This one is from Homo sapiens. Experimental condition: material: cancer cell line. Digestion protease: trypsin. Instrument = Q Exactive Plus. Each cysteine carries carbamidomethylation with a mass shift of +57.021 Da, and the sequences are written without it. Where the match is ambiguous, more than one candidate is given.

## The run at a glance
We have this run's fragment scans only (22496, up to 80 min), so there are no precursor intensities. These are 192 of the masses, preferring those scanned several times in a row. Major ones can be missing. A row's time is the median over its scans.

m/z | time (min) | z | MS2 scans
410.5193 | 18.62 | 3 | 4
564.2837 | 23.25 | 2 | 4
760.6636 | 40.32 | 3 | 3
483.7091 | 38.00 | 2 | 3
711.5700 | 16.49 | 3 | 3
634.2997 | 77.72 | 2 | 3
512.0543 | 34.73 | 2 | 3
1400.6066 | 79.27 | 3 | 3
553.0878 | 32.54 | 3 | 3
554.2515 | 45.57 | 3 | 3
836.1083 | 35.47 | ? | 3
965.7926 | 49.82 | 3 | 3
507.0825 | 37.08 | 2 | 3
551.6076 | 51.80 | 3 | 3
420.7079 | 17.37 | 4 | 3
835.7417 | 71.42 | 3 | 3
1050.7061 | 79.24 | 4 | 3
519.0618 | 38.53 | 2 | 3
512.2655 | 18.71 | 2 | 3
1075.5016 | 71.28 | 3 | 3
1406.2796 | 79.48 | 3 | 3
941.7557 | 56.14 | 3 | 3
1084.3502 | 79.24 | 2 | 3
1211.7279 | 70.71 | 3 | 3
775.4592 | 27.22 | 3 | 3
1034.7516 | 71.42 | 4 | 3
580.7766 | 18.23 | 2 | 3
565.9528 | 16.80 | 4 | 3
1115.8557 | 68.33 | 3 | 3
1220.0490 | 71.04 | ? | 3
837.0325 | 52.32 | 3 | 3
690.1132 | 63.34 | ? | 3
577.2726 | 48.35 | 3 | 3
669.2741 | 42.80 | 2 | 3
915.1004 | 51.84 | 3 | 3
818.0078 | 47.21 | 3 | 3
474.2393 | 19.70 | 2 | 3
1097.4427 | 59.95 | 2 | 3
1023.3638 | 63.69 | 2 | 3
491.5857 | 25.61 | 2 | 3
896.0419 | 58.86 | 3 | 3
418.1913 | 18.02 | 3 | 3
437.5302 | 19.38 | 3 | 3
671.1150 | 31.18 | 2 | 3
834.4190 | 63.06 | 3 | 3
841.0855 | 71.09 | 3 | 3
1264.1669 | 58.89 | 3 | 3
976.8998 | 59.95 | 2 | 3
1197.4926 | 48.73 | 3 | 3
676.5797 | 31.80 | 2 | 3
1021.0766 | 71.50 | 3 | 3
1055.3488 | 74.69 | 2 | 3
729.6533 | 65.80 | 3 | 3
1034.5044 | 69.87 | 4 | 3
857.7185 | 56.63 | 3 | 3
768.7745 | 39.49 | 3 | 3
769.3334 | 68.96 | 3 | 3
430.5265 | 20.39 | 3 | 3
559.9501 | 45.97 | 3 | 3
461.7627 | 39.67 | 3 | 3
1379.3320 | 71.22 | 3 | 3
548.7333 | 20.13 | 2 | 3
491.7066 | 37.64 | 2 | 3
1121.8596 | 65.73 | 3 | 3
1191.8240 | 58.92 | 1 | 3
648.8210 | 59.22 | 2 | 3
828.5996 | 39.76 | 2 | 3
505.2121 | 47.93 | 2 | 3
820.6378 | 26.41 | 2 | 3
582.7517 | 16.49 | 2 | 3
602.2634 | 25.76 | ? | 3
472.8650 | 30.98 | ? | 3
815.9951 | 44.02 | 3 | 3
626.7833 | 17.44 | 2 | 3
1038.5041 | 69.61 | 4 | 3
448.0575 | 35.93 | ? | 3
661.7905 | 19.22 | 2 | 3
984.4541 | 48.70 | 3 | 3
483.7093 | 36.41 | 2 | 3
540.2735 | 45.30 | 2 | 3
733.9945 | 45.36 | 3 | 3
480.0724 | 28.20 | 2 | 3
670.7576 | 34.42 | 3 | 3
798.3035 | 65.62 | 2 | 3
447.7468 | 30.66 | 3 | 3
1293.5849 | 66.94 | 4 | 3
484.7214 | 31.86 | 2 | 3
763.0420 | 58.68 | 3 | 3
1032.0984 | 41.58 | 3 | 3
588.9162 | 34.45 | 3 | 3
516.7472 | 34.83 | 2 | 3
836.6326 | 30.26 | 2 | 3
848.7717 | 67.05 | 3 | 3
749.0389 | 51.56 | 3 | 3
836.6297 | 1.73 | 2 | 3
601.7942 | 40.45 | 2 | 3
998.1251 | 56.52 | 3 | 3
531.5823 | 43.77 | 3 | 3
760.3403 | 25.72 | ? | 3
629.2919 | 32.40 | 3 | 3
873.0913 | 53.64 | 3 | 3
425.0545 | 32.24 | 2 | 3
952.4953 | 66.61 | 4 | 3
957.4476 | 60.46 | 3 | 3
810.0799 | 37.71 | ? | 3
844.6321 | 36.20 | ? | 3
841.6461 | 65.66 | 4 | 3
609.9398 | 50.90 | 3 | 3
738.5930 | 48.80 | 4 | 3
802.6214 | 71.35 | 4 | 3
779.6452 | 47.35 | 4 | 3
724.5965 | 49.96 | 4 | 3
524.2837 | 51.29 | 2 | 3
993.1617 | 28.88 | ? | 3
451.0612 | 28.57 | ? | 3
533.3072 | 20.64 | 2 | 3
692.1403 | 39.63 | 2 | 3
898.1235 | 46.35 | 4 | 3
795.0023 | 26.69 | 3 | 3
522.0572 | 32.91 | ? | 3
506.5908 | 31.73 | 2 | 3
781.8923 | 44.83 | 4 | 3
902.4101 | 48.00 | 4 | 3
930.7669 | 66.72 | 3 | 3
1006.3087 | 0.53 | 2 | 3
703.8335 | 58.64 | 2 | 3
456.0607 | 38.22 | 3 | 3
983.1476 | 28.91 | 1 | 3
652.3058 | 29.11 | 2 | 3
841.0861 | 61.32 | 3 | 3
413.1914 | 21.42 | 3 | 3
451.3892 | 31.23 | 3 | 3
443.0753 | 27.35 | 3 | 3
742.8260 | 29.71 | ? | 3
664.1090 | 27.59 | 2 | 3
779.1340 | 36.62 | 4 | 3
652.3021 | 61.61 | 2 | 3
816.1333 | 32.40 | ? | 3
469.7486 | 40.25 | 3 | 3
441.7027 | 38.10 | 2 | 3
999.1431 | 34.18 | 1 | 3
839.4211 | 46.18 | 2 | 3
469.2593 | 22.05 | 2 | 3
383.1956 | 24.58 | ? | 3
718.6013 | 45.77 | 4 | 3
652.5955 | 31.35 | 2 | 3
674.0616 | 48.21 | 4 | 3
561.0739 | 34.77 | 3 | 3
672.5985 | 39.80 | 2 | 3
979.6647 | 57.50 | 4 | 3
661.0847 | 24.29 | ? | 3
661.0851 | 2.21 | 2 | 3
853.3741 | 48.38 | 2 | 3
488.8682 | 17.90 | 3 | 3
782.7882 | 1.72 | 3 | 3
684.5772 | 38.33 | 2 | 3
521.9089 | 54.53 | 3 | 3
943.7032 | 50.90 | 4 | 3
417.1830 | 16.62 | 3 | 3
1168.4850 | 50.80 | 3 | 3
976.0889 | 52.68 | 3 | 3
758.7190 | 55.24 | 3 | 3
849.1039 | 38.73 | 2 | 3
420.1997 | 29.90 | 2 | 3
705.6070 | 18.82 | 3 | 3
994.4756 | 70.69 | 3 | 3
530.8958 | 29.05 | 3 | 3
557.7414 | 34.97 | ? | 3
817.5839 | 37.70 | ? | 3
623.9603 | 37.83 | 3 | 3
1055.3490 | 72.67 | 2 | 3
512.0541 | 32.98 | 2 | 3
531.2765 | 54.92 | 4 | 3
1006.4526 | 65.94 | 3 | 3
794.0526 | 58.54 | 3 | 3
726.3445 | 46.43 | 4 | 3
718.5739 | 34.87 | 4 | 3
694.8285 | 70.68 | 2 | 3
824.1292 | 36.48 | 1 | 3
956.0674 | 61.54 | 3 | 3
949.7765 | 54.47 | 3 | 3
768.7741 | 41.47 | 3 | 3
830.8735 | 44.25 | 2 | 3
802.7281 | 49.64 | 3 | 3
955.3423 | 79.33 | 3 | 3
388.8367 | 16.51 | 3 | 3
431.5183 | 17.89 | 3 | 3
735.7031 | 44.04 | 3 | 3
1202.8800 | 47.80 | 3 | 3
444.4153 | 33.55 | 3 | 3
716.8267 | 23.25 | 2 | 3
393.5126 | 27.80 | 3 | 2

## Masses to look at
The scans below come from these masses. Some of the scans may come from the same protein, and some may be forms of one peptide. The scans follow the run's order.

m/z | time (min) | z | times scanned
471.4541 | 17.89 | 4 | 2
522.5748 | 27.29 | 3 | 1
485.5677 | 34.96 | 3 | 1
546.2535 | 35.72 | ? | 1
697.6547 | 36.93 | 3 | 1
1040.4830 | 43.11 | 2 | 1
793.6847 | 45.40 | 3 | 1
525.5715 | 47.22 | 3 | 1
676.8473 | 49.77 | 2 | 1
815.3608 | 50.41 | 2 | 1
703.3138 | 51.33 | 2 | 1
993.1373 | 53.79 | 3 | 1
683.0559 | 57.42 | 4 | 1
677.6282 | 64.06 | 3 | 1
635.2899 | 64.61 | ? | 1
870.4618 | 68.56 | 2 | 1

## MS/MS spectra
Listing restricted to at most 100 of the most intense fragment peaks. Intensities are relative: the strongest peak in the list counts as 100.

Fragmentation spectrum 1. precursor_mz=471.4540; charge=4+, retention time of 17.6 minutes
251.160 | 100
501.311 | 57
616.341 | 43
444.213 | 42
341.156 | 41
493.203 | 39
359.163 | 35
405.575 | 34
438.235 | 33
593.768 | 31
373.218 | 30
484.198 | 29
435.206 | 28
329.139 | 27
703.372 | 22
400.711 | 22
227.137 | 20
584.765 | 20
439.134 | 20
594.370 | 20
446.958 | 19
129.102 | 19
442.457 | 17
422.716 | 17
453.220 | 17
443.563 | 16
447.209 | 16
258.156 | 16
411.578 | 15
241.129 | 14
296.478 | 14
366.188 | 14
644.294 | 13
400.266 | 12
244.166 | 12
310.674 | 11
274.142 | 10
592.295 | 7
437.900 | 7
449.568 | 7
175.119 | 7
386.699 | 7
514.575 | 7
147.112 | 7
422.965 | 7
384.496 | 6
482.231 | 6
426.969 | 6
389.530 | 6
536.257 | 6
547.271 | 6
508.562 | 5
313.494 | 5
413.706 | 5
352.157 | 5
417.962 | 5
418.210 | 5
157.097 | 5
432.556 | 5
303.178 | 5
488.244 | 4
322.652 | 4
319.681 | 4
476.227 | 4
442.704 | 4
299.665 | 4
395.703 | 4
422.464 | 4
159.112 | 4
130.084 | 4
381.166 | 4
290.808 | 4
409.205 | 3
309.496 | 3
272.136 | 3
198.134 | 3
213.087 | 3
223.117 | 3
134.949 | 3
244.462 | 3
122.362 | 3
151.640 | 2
Fragment annotation:
* 147.112 = y1
* 244.166 = y2
* 400.266 = y3
* 501.311 = y4
* 251.160 = y4(2+)
* 616.341 = y5
* 703.372 = y6
* 352.157 = y9(3+)
* 482.231 = y12(3+)
* 272.136 = b2
* 439.134 = b3
* 129.102 = y1-18
* 130.084 = y1-17
* 227.137 = y2-17
* 299.665 = y5-18(2+)
* 341.156 = b3-98
* 366.188 = b6-98(2+)
* 493.203 = b8-98(2+)
* 446.958 = precursor-98(4+)
* 447.209 = precursor-98(4+)+i
Peptide call: DRS[Phospho]PHRSS[Phospho]PSDTRPK
Estimated probability: 75%
Also possible: DRS[Phospho]PHRS[Phospho]SPSDTRPK - 20%

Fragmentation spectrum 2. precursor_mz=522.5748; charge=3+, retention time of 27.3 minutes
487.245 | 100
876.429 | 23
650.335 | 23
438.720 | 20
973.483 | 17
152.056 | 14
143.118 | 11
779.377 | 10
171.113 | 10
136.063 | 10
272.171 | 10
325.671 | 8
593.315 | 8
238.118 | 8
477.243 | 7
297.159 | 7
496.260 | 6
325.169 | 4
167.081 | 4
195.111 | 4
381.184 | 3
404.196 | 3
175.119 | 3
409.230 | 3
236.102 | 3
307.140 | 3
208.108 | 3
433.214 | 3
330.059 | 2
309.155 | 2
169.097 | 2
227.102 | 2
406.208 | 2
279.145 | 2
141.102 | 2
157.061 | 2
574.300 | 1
Fragment annotation:
* 175.119 = y1
* 272.171 = y2
* 409.230 = y3
* 496.260 = y4
* 593.315 = y5
* 297.159 = y5(2+)
* 650.335 = y6
* 325.671 = y6(2+)
* 779.377 = y7
* 876.429 = y8
* 438.720 = y8(2+)
* 973.483 = y9
* 487.245 = y9(2+)
* 171.113 = b2
* 381.184 = y7-18(2+)
* 143.118 = a2
* 141.102 = int(PA-28)
* 169.097 = int(PA)
* 195.111 = int(PP)
* 227.102 = int(PE)
Peptide call: VASS[Phospho]PAPPEGPSHPR
Estimated probability: 80%
Also possible: VAS[Phospho]SPAPPEGPSHPR - 20%

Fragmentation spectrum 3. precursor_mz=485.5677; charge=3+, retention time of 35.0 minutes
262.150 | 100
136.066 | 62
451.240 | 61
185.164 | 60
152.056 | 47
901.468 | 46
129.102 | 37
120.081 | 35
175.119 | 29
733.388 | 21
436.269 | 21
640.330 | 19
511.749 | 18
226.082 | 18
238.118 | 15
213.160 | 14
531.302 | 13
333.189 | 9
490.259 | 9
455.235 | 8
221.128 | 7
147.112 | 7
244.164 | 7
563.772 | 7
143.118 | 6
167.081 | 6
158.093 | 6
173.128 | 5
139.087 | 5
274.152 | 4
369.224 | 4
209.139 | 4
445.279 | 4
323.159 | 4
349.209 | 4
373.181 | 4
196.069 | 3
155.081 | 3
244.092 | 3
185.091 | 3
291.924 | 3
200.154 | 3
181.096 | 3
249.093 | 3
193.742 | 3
Fragment annotation:
* 175.119 = y1
* 262.150 = y2
* 490.259 = y4
* 733.388 = y6
* 901.468 = y8
* 451.240 = y8(2+)
* 213.160 = b2
* 158.093 = y1-17
* 185.164 = a2
* 167.081 = int(SP-18)
* 185.091 = int(SP)
* 640.330 = int(PADKLD)
Peptide call: VLS[Phospho]SSPADKLDSR
Estimated probability: 55%
Also possible: VLSSS[Phospho]PADKLDSR - 25%; VLSS[Phospho]SPADKLDSR - 15%

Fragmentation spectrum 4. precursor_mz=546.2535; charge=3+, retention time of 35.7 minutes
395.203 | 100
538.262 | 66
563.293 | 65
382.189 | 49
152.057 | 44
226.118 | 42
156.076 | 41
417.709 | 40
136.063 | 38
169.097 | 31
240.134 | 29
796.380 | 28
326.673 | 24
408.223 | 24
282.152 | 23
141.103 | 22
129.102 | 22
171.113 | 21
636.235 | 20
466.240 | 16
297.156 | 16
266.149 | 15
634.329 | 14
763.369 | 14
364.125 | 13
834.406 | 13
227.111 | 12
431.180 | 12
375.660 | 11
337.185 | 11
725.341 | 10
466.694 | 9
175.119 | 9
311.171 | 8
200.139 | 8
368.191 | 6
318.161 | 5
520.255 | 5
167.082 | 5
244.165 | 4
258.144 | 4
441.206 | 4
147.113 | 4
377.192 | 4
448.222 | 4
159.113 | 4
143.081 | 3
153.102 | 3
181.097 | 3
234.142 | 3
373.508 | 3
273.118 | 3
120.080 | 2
Fragment annotation:
* 147.113 = y1
* 244.165 = y2
* 169.097 = b2
* 240.134 = b3
* 297.156 = b4
* 129.102 = y1-18
* 834.406 = b9-18
* 141.103 = a2
Peptide call: APAGPSLEETSVSS[Phospho]PK
Estimated probability: 40%
Also possible: APAGPS[Phospho]LEETSVSSPK - 15%; APAGPSLEETSVS[Phospho]SPK - 15%; APAGPSLEET[Phospho]SVSSPK - 10%

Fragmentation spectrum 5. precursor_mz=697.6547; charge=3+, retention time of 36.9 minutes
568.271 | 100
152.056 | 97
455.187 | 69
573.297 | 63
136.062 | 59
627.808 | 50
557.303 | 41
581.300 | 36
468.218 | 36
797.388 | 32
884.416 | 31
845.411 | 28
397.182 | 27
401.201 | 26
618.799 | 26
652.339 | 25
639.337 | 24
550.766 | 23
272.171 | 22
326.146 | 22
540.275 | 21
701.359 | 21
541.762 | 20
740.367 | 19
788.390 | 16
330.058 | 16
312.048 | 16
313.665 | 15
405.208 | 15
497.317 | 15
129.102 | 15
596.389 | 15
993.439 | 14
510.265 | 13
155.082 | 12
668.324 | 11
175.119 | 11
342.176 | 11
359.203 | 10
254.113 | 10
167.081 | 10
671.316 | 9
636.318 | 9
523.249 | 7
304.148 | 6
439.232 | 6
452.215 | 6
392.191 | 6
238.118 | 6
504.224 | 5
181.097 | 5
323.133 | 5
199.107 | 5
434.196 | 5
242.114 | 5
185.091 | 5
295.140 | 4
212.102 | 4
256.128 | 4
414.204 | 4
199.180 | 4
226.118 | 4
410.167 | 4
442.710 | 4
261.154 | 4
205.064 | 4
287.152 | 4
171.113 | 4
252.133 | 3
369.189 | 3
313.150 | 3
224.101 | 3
Fragment annotation:
* 261.154 = y3
* 405.208 = y5
* 573.297 = y7
* 287.152 = y7(2+)
* 701.359 = y9
* 788.390 = y10
* 845.411 = y11
* 550.766 = y14(2+)
* 627.808 = y16(2+)
* 671.316 = y17(2+)
* 129.102 = y1-18
* 313.665 = y8-18(2+)
* 342.176 = y9-18(2+)
* 414.204 = y11-18(2+)
* 541.762 = y14-18(2+)
* 618.799 = y16-18(2+)
* 212.102 = b3-98
* 326.146 = b5-98
* 397.182 = b6-98
* 468.218 = b7-98
* 581.300 = b8-98
* 652.339 = b9-98
* 224.101 = int(SPG-18)
* 226.118 = int(GAP)
* 238.118 = int(ASP-18)
* 242.114 = int(SPG)
* 252.133 = int(PGP)
* 256.128 = int(ASP)
* 313.150 = int(ASPG)
Peptide call: AAS[Phospho]GGAALASPGPGTGSGAPAGSGGK
Estimated probability: 99%

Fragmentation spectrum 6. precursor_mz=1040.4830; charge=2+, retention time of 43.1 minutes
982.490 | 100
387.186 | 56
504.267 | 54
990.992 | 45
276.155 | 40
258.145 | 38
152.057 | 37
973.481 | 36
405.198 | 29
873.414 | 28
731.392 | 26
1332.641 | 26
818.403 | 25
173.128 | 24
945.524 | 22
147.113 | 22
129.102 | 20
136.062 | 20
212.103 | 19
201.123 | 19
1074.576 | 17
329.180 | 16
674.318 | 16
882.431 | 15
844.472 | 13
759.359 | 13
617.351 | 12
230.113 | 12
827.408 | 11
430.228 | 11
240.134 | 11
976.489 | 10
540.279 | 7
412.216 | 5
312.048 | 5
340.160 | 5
Fragment annotation:
* 147.113 = y1
* 276.155 = y2
* 405.198 = y3
* 504.267 = y4
* 617.351 = y5
* 731.392 = y6
* 844.472 = y7
* 945.524 = y8
* 1074.576 = y9
* 201.123 = b2
* 329.180 = b3
* 430.228 = b4
* 129.102 = y1-18
* 258.145 = y2-18
* 387.186 = y3-18
* 827.408 = y15-98(2+)
* 412.216 = b4-18
* 540.279 = b5-18
* 173.128 = a2
* 212.103 = int(QT-18)
* 230.113 = int(QT)
Peptide call: SLQTQGSS[Phospho]HETLNIVEEK
Estimated probability: 55%
Also possible: SLQTQGS[Phospho]SHETLNIVEEK - 40%

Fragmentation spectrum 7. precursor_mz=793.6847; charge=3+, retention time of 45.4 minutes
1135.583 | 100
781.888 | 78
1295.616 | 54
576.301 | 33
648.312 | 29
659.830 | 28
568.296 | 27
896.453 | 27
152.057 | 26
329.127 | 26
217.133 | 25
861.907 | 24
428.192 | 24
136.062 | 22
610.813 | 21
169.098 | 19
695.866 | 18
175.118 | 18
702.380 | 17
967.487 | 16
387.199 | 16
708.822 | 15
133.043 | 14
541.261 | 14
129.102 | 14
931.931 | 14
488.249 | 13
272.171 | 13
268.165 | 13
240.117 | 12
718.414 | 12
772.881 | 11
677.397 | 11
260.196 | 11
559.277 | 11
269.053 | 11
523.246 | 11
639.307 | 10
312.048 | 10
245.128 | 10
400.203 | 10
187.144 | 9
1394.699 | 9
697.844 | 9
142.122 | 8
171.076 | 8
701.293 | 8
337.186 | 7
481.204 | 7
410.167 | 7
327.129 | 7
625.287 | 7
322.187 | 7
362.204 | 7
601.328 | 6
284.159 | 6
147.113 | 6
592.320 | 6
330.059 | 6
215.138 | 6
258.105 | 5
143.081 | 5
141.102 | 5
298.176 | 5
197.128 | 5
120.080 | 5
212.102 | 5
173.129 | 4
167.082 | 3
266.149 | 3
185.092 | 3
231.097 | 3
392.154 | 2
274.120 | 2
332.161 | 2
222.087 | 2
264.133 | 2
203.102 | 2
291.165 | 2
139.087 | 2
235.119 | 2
Fragment annotation:
* 175.118 = y1
* 387.199 = y3
* 488.249 = y4
* 601.328 = y5
* 702.380 = y6
* 896.453 = y8
* 967.487 = y9
* 1135.583 = y11
* 568.296 = y11(2+)
* 1295.616 = y12
* 648.312 = y12(2+)
* 1394.699 = y13
* 697.844 = y13(2+)
* 781.888 = y15(2+)
* 861.907 = y16(2+)
* 269.053 = b2
* 639.307 = y12-18(2+)
* 772.881 = y15-18(2+)
* 171.076 = b2-98
* 258.105 = b3-98
* 559.277 = b6-98
* 141.102 = int(PA-28)
* 143.081 = int(AA)
* 169.098 = int(PA)
* 187.144 = int(TL-28)
* 197.128 = int(TL-18)
* 215.138 = int(TL)
* 268.165 = int(PAV)
* 274.120 = int(LC)
* 329.127 = int(CPA)
* 133.043 = imm C(cam)
Peptide call: S[Phospho]TSSTLCPAVCPAAGHTLTPDR
Estimated probability: 55%
Also possible: ST[Phospho]SSTLCPAVCPAAGHTLTPDR - 35%

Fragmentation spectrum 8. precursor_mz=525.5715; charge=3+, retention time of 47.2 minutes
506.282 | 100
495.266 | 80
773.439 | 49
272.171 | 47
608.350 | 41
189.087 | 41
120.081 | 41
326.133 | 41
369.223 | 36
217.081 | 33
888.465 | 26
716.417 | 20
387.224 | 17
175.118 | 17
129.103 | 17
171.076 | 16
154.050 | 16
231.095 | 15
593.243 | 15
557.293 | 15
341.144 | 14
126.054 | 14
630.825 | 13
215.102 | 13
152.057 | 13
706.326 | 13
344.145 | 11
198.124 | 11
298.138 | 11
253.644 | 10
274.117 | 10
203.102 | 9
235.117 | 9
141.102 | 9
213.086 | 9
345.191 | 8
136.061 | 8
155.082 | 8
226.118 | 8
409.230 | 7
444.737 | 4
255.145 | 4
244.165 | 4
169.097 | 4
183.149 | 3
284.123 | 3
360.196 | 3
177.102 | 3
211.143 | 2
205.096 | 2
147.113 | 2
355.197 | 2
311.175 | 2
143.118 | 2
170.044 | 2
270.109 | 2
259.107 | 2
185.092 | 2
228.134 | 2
Fragment annotation:
* 175.118 = y1
* 272.171 = y2
* 409.230 = y3
* 506.282 = y4
* 253.644 = y4(2+)
* 716.417 = y6
* 773.439 = y7
* 387.224 = y7(2+)
* 888.465 = y8
* 444.737 = y8(2+)
* 217.081 = b2
* 255.145 = y2-17
* 557.293 = y11-98(2+)
* 630.825 = y12-98(2+)
* 189.087 = a2
* 155.082 = int(GP)
* 177.102 = int(FG-28)
* 183.149 = int(PL-28)
* 205.096 = int(FG)
* 211.143 = int(PL)
* 215.102 = int(VD)
* 235.117 = int(PH)
* 270.109 = int(DGP)
* 120.081 = imm F
Peptide call: SEFGS[Phospho]VDGPLPHPR
Estimated probability: 99%

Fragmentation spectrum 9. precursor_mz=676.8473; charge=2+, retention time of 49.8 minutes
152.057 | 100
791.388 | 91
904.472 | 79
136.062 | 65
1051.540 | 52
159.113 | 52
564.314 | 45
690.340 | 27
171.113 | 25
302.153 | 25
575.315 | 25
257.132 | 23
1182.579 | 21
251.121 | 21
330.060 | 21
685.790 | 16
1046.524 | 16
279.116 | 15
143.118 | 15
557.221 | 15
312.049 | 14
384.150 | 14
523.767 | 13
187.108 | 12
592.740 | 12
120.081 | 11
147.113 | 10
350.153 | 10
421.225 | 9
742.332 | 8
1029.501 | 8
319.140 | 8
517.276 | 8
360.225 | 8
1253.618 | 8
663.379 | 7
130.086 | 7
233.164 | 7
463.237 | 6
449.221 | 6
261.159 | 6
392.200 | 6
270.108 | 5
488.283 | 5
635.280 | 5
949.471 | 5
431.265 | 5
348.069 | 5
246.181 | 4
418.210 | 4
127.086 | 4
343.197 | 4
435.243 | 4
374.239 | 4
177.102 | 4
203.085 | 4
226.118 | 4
Fragment annotation:
* 147.113 = y1
* 374.239 = y3
* 488.283 = y4
* 575.315 = y5
* 690.340 = y6
* 791.388 = y7
* 904.472 = y8
* 1051.540 = y9
* 1182.579 = y10
* 1253.618 = y11
* 171.113 = b2
* 302.153 = b3
* 449.221 = b4
* 130.086 = y1-17
* 143.118 = a2
* 421.225 = a4
* 203.085 = int(AM)
* 233.164 = int(FL-28)
* 251.121 = int(MF-28)
* 261.159 = int(FL)
* 279.116 = int(MF)
* 350.153 = int(AMF)
* 392.200 = int(MFL)
* 463.237 = int(AMFL)
* 120.081 = imm F
Peptide call: VAMFLTDSNNIK
Estimated probability: 99%

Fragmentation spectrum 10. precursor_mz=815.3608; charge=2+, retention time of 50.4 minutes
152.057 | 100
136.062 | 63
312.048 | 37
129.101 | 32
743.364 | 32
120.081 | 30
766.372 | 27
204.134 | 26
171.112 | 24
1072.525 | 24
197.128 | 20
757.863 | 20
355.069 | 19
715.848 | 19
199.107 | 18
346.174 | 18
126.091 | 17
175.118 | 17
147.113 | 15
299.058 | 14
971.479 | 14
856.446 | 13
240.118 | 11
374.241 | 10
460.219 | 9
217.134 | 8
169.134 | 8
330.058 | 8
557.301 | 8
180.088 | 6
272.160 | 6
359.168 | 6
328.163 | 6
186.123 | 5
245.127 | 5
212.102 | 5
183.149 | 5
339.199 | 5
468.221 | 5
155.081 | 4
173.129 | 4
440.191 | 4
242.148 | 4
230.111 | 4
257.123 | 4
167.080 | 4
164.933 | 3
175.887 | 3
Fragment annotation:
* 147.113 = y1
* 204.134 = y2
* 374.241 = y4
* 199.107 = b2
* 346.174 = b3
* 460.219 = b4
* 129.101 = y1-18
* 186.123 = y2-18
* 557.301 = y6-98
* 743.364 = y8-98
* 856.446 = y9-98
* 971.479 = y10-98
* 1072.525 = y11-98
* 715.848 = y14-98(2+)
* 328.163 = b3-18
* 171.112 = a2
* 766.372 = precursor-98(2+)
* 120.081 = imm F
Peptide call: TPFNTDLGENS[Phospho]GIGK
Estimated probability: 99%

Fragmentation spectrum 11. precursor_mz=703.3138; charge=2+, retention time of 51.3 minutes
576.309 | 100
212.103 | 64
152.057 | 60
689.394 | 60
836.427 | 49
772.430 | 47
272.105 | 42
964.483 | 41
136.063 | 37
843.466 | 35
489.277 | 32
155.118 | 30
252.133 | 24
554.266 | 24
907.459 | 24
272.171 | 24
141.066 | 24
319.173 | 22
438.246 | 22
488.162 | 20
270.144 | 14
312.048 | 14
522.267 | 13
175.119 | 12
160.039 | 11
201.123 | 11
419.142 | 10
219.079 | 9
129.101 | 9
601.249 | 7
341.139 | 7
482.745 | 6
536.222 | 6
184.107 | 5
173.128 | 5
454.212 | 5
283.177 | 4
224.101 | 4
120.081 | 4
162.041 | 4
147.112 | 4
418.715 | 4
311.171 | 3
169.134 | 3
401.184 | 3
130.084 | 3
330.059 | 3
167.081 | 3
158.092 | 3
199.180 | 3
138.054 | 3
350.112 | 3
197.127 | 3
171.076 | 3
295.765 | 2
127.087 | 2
Fragment annotation:
* 175.119 = y1
* 319.173 = y3
* 489.277 = y5
* 576.309 = y6
* 689.394 = y7
* 836.427 = y8
* 418.715 = y8(2+)
* 907.459 = y9
* 201.123 = b2
* 158.092 = y1-17
* 772.430 = y8-64
* 843.466 = y9-64
* 554.266 = y11-98(2+)
* 270.144 = b3-98
* 350.112 = b3-18
* 401.184 = b4-98
* 173.128 = a2
Peptide call: LSS[Phospho]MAM[Oxidation]ISGLSGR
Estimated probability: 98%

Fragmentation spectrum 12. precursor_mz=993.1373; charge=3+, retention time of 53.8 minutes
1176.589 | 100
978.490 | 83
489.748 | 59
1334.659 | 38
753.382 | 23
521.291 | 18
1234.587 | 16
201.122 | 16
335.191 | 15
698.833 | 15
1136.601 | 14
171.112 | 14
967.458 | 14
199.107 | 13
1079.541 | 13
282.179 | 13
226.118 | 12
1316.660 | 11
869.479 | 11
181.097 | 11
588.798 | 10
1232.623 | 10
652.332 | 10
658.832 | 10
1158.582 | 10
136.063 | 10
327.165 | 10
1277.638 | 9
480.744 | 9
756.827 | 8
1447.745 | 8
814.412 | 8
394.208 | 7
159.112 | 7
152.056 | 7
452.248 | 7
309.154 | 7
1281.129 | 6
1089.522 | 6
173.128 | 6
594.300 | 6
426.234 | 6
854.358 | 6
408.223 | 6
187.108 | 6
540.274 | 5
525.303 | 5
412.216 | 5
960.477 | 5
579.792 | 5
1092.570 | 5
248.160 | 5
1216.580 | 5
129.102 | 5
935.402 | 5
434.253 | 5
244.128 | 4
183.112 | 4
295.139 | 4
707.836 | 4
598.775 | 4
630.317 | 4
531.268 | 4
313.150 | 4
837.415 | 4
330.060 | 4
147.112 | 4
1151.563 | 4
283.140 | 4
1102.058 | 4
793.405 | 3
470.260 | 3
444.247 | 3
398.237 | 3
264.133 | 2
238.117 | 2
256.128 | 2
Fragment annotation:
* 147.112 = y1
* 248.160 = y2
* 335.191 = y3
* 521.291 = y5
* 652.332 = y6
* 753.382 = y7
* 978.490 = y9
* 489.748 = y9(2+)
* 1079.541 = y10
* 540.274 = y10(2+)
* 1176.589 = y11
* 588.798 = y11(2+)
* 1277.638 = y12
* 1334.659 = y13
* 1447.745 = y14
* 201.122 = b2
* 444.247 = b5
* 967.458 = b9
* 129.102 = y1-18
* 480.744 = y9-18(2+)
* 531.268 = y10-18(2+)
* 1158.582 = y11-18
* 579.792 = y11-18(2+)
* 630.317 = y12-18(2+)
* 1316.660 = y13-18
* 658.832 = y13-18(2+)
* 814.412 = y16-18(2+)
* 183.112 = b2-18
* 282.179 = b3-18
* 426.234 = b5-18
* 525.303 = b6-18
* 869.479 = b9-98
* 1234.587 = b12-98
* 756.827 = b14-18(2+)
* 173.128 = a2
* 960.477 = precursor-98(3+)
* 159.112 = int(SV-28)
* 171.112 = int(LG)
* 181.097 = int(PT-18)
* 187.108 = int(SV)
* 199.107 = int(PT)
* 226.118 = int(PQ)
* 238.117 = int(GTP-18)
* 244.128 = int(SVG)
* 256.128 = int(GTP)
* 309.154 = int(TPQ-18)
* 327.165 = int(TPQ)
* 470.260 = int(PTLGT)
Peptide call: LSVGSVTS[Phospho]RPST[Phospho]PTLGTPTPQTMSVSTK
Estimated probability: 35%
Also possible: LSVGSVT[Phospho]SRPST[Phospho]PTLGTPTPQTMSVSTK - 20%; LSVGSVTS[Phospho]RPS[Phospho]TPTLGTPTPQTMSVSTK - 15%; LSVGS[Phospho]VTSRPST[Phospho]PTLGTPTPQTMSVSTK - 10%

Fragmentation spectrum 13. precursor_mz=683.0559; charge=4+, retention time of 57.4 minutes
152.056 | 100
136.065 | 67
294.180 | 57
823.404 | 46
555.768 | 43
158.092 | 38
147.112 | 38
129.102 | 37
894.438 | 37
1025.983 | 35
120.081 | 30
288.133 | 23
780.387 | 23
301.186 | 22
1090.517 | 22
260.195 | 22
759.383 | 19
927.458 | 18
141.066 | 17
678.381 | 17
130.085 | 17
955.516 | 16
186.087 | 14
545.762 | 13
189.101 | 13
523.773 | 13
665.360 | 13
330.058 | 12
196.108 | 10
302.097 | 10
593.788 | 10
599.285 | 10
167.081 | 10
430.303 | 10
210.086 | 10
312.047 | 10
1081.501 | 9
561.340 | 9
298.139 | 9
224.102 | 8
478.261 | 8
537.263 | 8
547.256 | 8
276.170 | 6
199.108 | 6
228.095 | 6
Fragment annotation:
* 147.112 = y1
* 294.180 = y2
* 537.263 = y4
* 665.360 = y5
* 780.387 = y6
* 927.458 = y7
* 1090.517 = y8
* 545.762 = y8(2+)
* 1025.983 = y16(2+)
* 186.087 = b2
* 129.102 = y1-18
* 130.085 = y1-17
* 276.170 = y2-18
* 1081.501 = y17-17(2+)
* 158.092 = a2
* 120.081 = imm F
Peptide call: NATS[Phospho]PQVQRPSFMDYFDKQDFK
Estimated probability: 75%
Also possible: NAT[Phospho]SPQVQRPSFMDYFDKQDFK - 10%

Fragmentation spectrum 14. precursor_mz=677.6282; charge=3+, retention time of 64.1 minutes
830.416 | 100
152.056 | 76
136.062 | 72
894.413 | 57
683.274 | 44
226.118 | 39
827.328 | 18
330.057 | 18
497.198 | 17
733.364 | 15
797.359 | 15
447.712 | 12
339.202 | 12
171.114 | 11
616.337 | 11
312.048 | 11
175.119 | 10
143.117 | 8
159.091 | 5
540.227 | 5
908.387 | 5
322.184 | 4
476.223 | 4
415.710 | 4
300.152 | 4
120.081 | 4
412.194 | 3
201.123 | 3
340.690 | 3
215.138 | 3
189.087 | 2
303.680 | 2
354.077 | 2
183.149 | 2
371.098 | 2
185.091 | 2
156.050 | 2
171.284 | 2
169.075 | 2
Fragment annotation:
* 175.119 = y1
* 540.227 = y4
* 797.359 = y7
* 894.413 = y8
* 447.712 = y8(2+)
* 189.087 = b2
* 733.364 = y7-64
* 830.416 = y8-64
* 415.710 = y8-64(2+)
* 159.091 = imm W
Peptide call: STS[Phospho]EGAWPQLPSGLSM[Oxidation]MR
Estimated probability: 45%
Also possible: STS[Phospho]EGAWPQLPSGLSMM[Oxidation]R - 30%; S[Phospho]TSEGAWPQLPSGLSM[Oxidation]MR - 10%

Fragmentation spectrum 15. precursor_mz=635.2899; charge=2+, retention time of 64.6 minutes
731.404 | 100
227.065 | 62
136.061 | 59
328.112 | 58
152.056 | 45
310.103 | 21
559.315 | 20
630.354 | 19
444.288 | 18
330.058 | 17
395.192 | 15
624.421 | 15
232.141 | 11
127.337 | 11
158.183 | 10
Fragment annotation:
* 232.141 = y2
* 444.288 = y4
* 559.315 = y5
* 630.354 = y6
* 731.404 = y7
* 227.065 = b2-98
* 328.112 = b3-98
Peptide call: [Acetyl]-S[Phospho]DTLTADVIGR
Estimated probability: 80%
Also possible: [Acetyl]-SDT[Phospho]LTADVIGR - 15%

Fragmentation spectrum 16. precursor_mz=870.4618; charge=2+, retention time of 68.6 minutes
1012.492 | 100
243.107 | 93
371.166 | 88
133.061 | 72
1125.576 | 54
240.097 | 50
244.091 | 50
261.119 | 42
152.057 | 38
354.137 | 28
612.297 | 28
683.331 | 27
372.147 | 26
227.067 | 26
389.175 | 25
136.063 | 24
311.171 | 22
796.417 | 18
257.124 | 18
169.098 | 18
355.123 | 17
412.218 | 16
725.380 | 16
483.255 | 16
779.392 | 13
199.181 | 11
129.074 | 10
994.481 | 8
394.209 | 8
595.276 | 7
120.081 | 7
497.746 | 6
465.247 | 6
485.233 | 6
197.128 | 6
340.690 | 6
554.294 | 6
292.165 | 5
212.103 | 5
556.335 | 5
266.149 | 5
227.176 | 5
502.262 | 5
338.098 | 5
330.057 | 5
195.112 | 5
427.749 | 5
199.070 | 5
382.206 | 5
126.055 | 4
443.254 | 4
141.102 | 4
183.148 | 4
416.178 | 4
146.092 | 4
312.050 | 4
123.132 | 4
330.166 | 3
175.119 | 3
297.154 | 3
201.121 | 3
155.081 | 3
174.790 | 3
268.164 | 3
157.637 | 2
Fragment annotation:
* 133.061 = y1
* 261.119 = y2
* 389.175 = y3
* 502.262 = y4
* 169.098 = b2
* 268.164 = b3
* 382.206 = b4
* 483.255 = b5
* 554.294 = b6
* 683.331 = b7
* 796.417 = b8
* 1012.492 = b10
* 1125.576 = b11
* 243.107 = y2-18
* 244.091 = y2-17
* 371.166 = y3-18
* 372.147 = y3-17
* 485.233 = y4-17
* 465.247 = b5-18
* 779.392 = b8-17
* 994.481 = b10-18
* 141.102 = a2
* 197.128 = int(PV)
* 199.181 = int(LL-28)
* 227.176 = int(LL)
* 257.124 = int(QQ)
* 311.171 = int(PVN)
* 330.166 = int(LTD)
* 412.218 = int(PVNT)
* 416.178 = int(NTAE)
* 612.297 = int(PVNTAE)
Peptide call: APVNTAELTDLLIQQN
Estimated probability: 99%

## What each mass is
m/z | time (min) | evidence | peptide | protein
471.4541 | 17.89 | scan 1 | DRS[Phospho]PHRSS[Phospho]PSDTRPK (site uncertain) | PHF6
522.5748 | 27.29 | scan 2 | VASS[Phospho]PAPPEGPSHPR (site uncertain) | CIT
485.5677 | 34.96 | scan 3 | VLS[Phospho]SSPADKLDSR (site uncertain) | PUM2
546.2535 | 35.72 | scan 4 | APAGPSLEETSVSS[Phospho]PK (only a guess) | HEATR6, if the peptide is right
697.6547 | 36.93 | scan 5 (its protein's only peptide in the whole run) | AAS[Phospho]GGAALASPGPGTGSGAPAGSGGK | RASIP1 (rests on one peptide)
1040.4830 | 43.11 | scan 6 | SLQTQGSS[Phospho]HETLNIVEEK (site uncertain) | EPB41L2
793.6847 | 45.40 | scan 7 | S[Phospho]TSSTLCPAVCPAAGHTLTPDR (site uncertain) | RAB3IL1
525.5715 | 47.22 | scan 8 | SEFGS[Phospho]VDGPLPHPR | MIA3
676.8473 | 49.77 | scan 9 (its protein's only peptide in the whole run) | VAMFLTDSNNIK | KARS1 (rests on one peptide)
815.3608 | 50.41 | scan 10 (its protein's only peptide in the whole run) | TPFNTDLGENS[Phospho]GIGK | MIS18BP1 (rests on one peptide)
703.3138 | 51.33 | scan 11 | LSS[Phospho]MAM[Oxidation]ISGLSGR | MYLK
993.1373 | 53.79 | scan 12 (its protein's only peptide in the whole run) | LSVGSVTS[Phospho]RPST[Phospho]PTLGTPTPQTMSVSTK (only a guess) | TAF9, if the peptide is right (rests on one peptide)
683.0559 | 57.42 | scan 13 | NATS[Phospho]PQVQRPSFMDYFDKQDFK (site uncertain) | STK3
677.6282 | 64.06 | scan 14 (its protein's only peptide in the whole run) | STS[Phospho]EGAWPQLPSGLSM[Oxidation]MR (site uncertain) | GSDMD (rests on one peptide)
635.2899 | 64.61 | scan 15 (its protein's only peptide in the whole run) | [Acetyl]-S[Phospho]DTLTADVIGR (site uncertain) | TBCE (rests on one peptide)
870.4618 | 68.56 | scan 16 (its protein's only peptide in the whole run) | APVNTAELTDLLIQQN | BCCIP (rests on one peptide)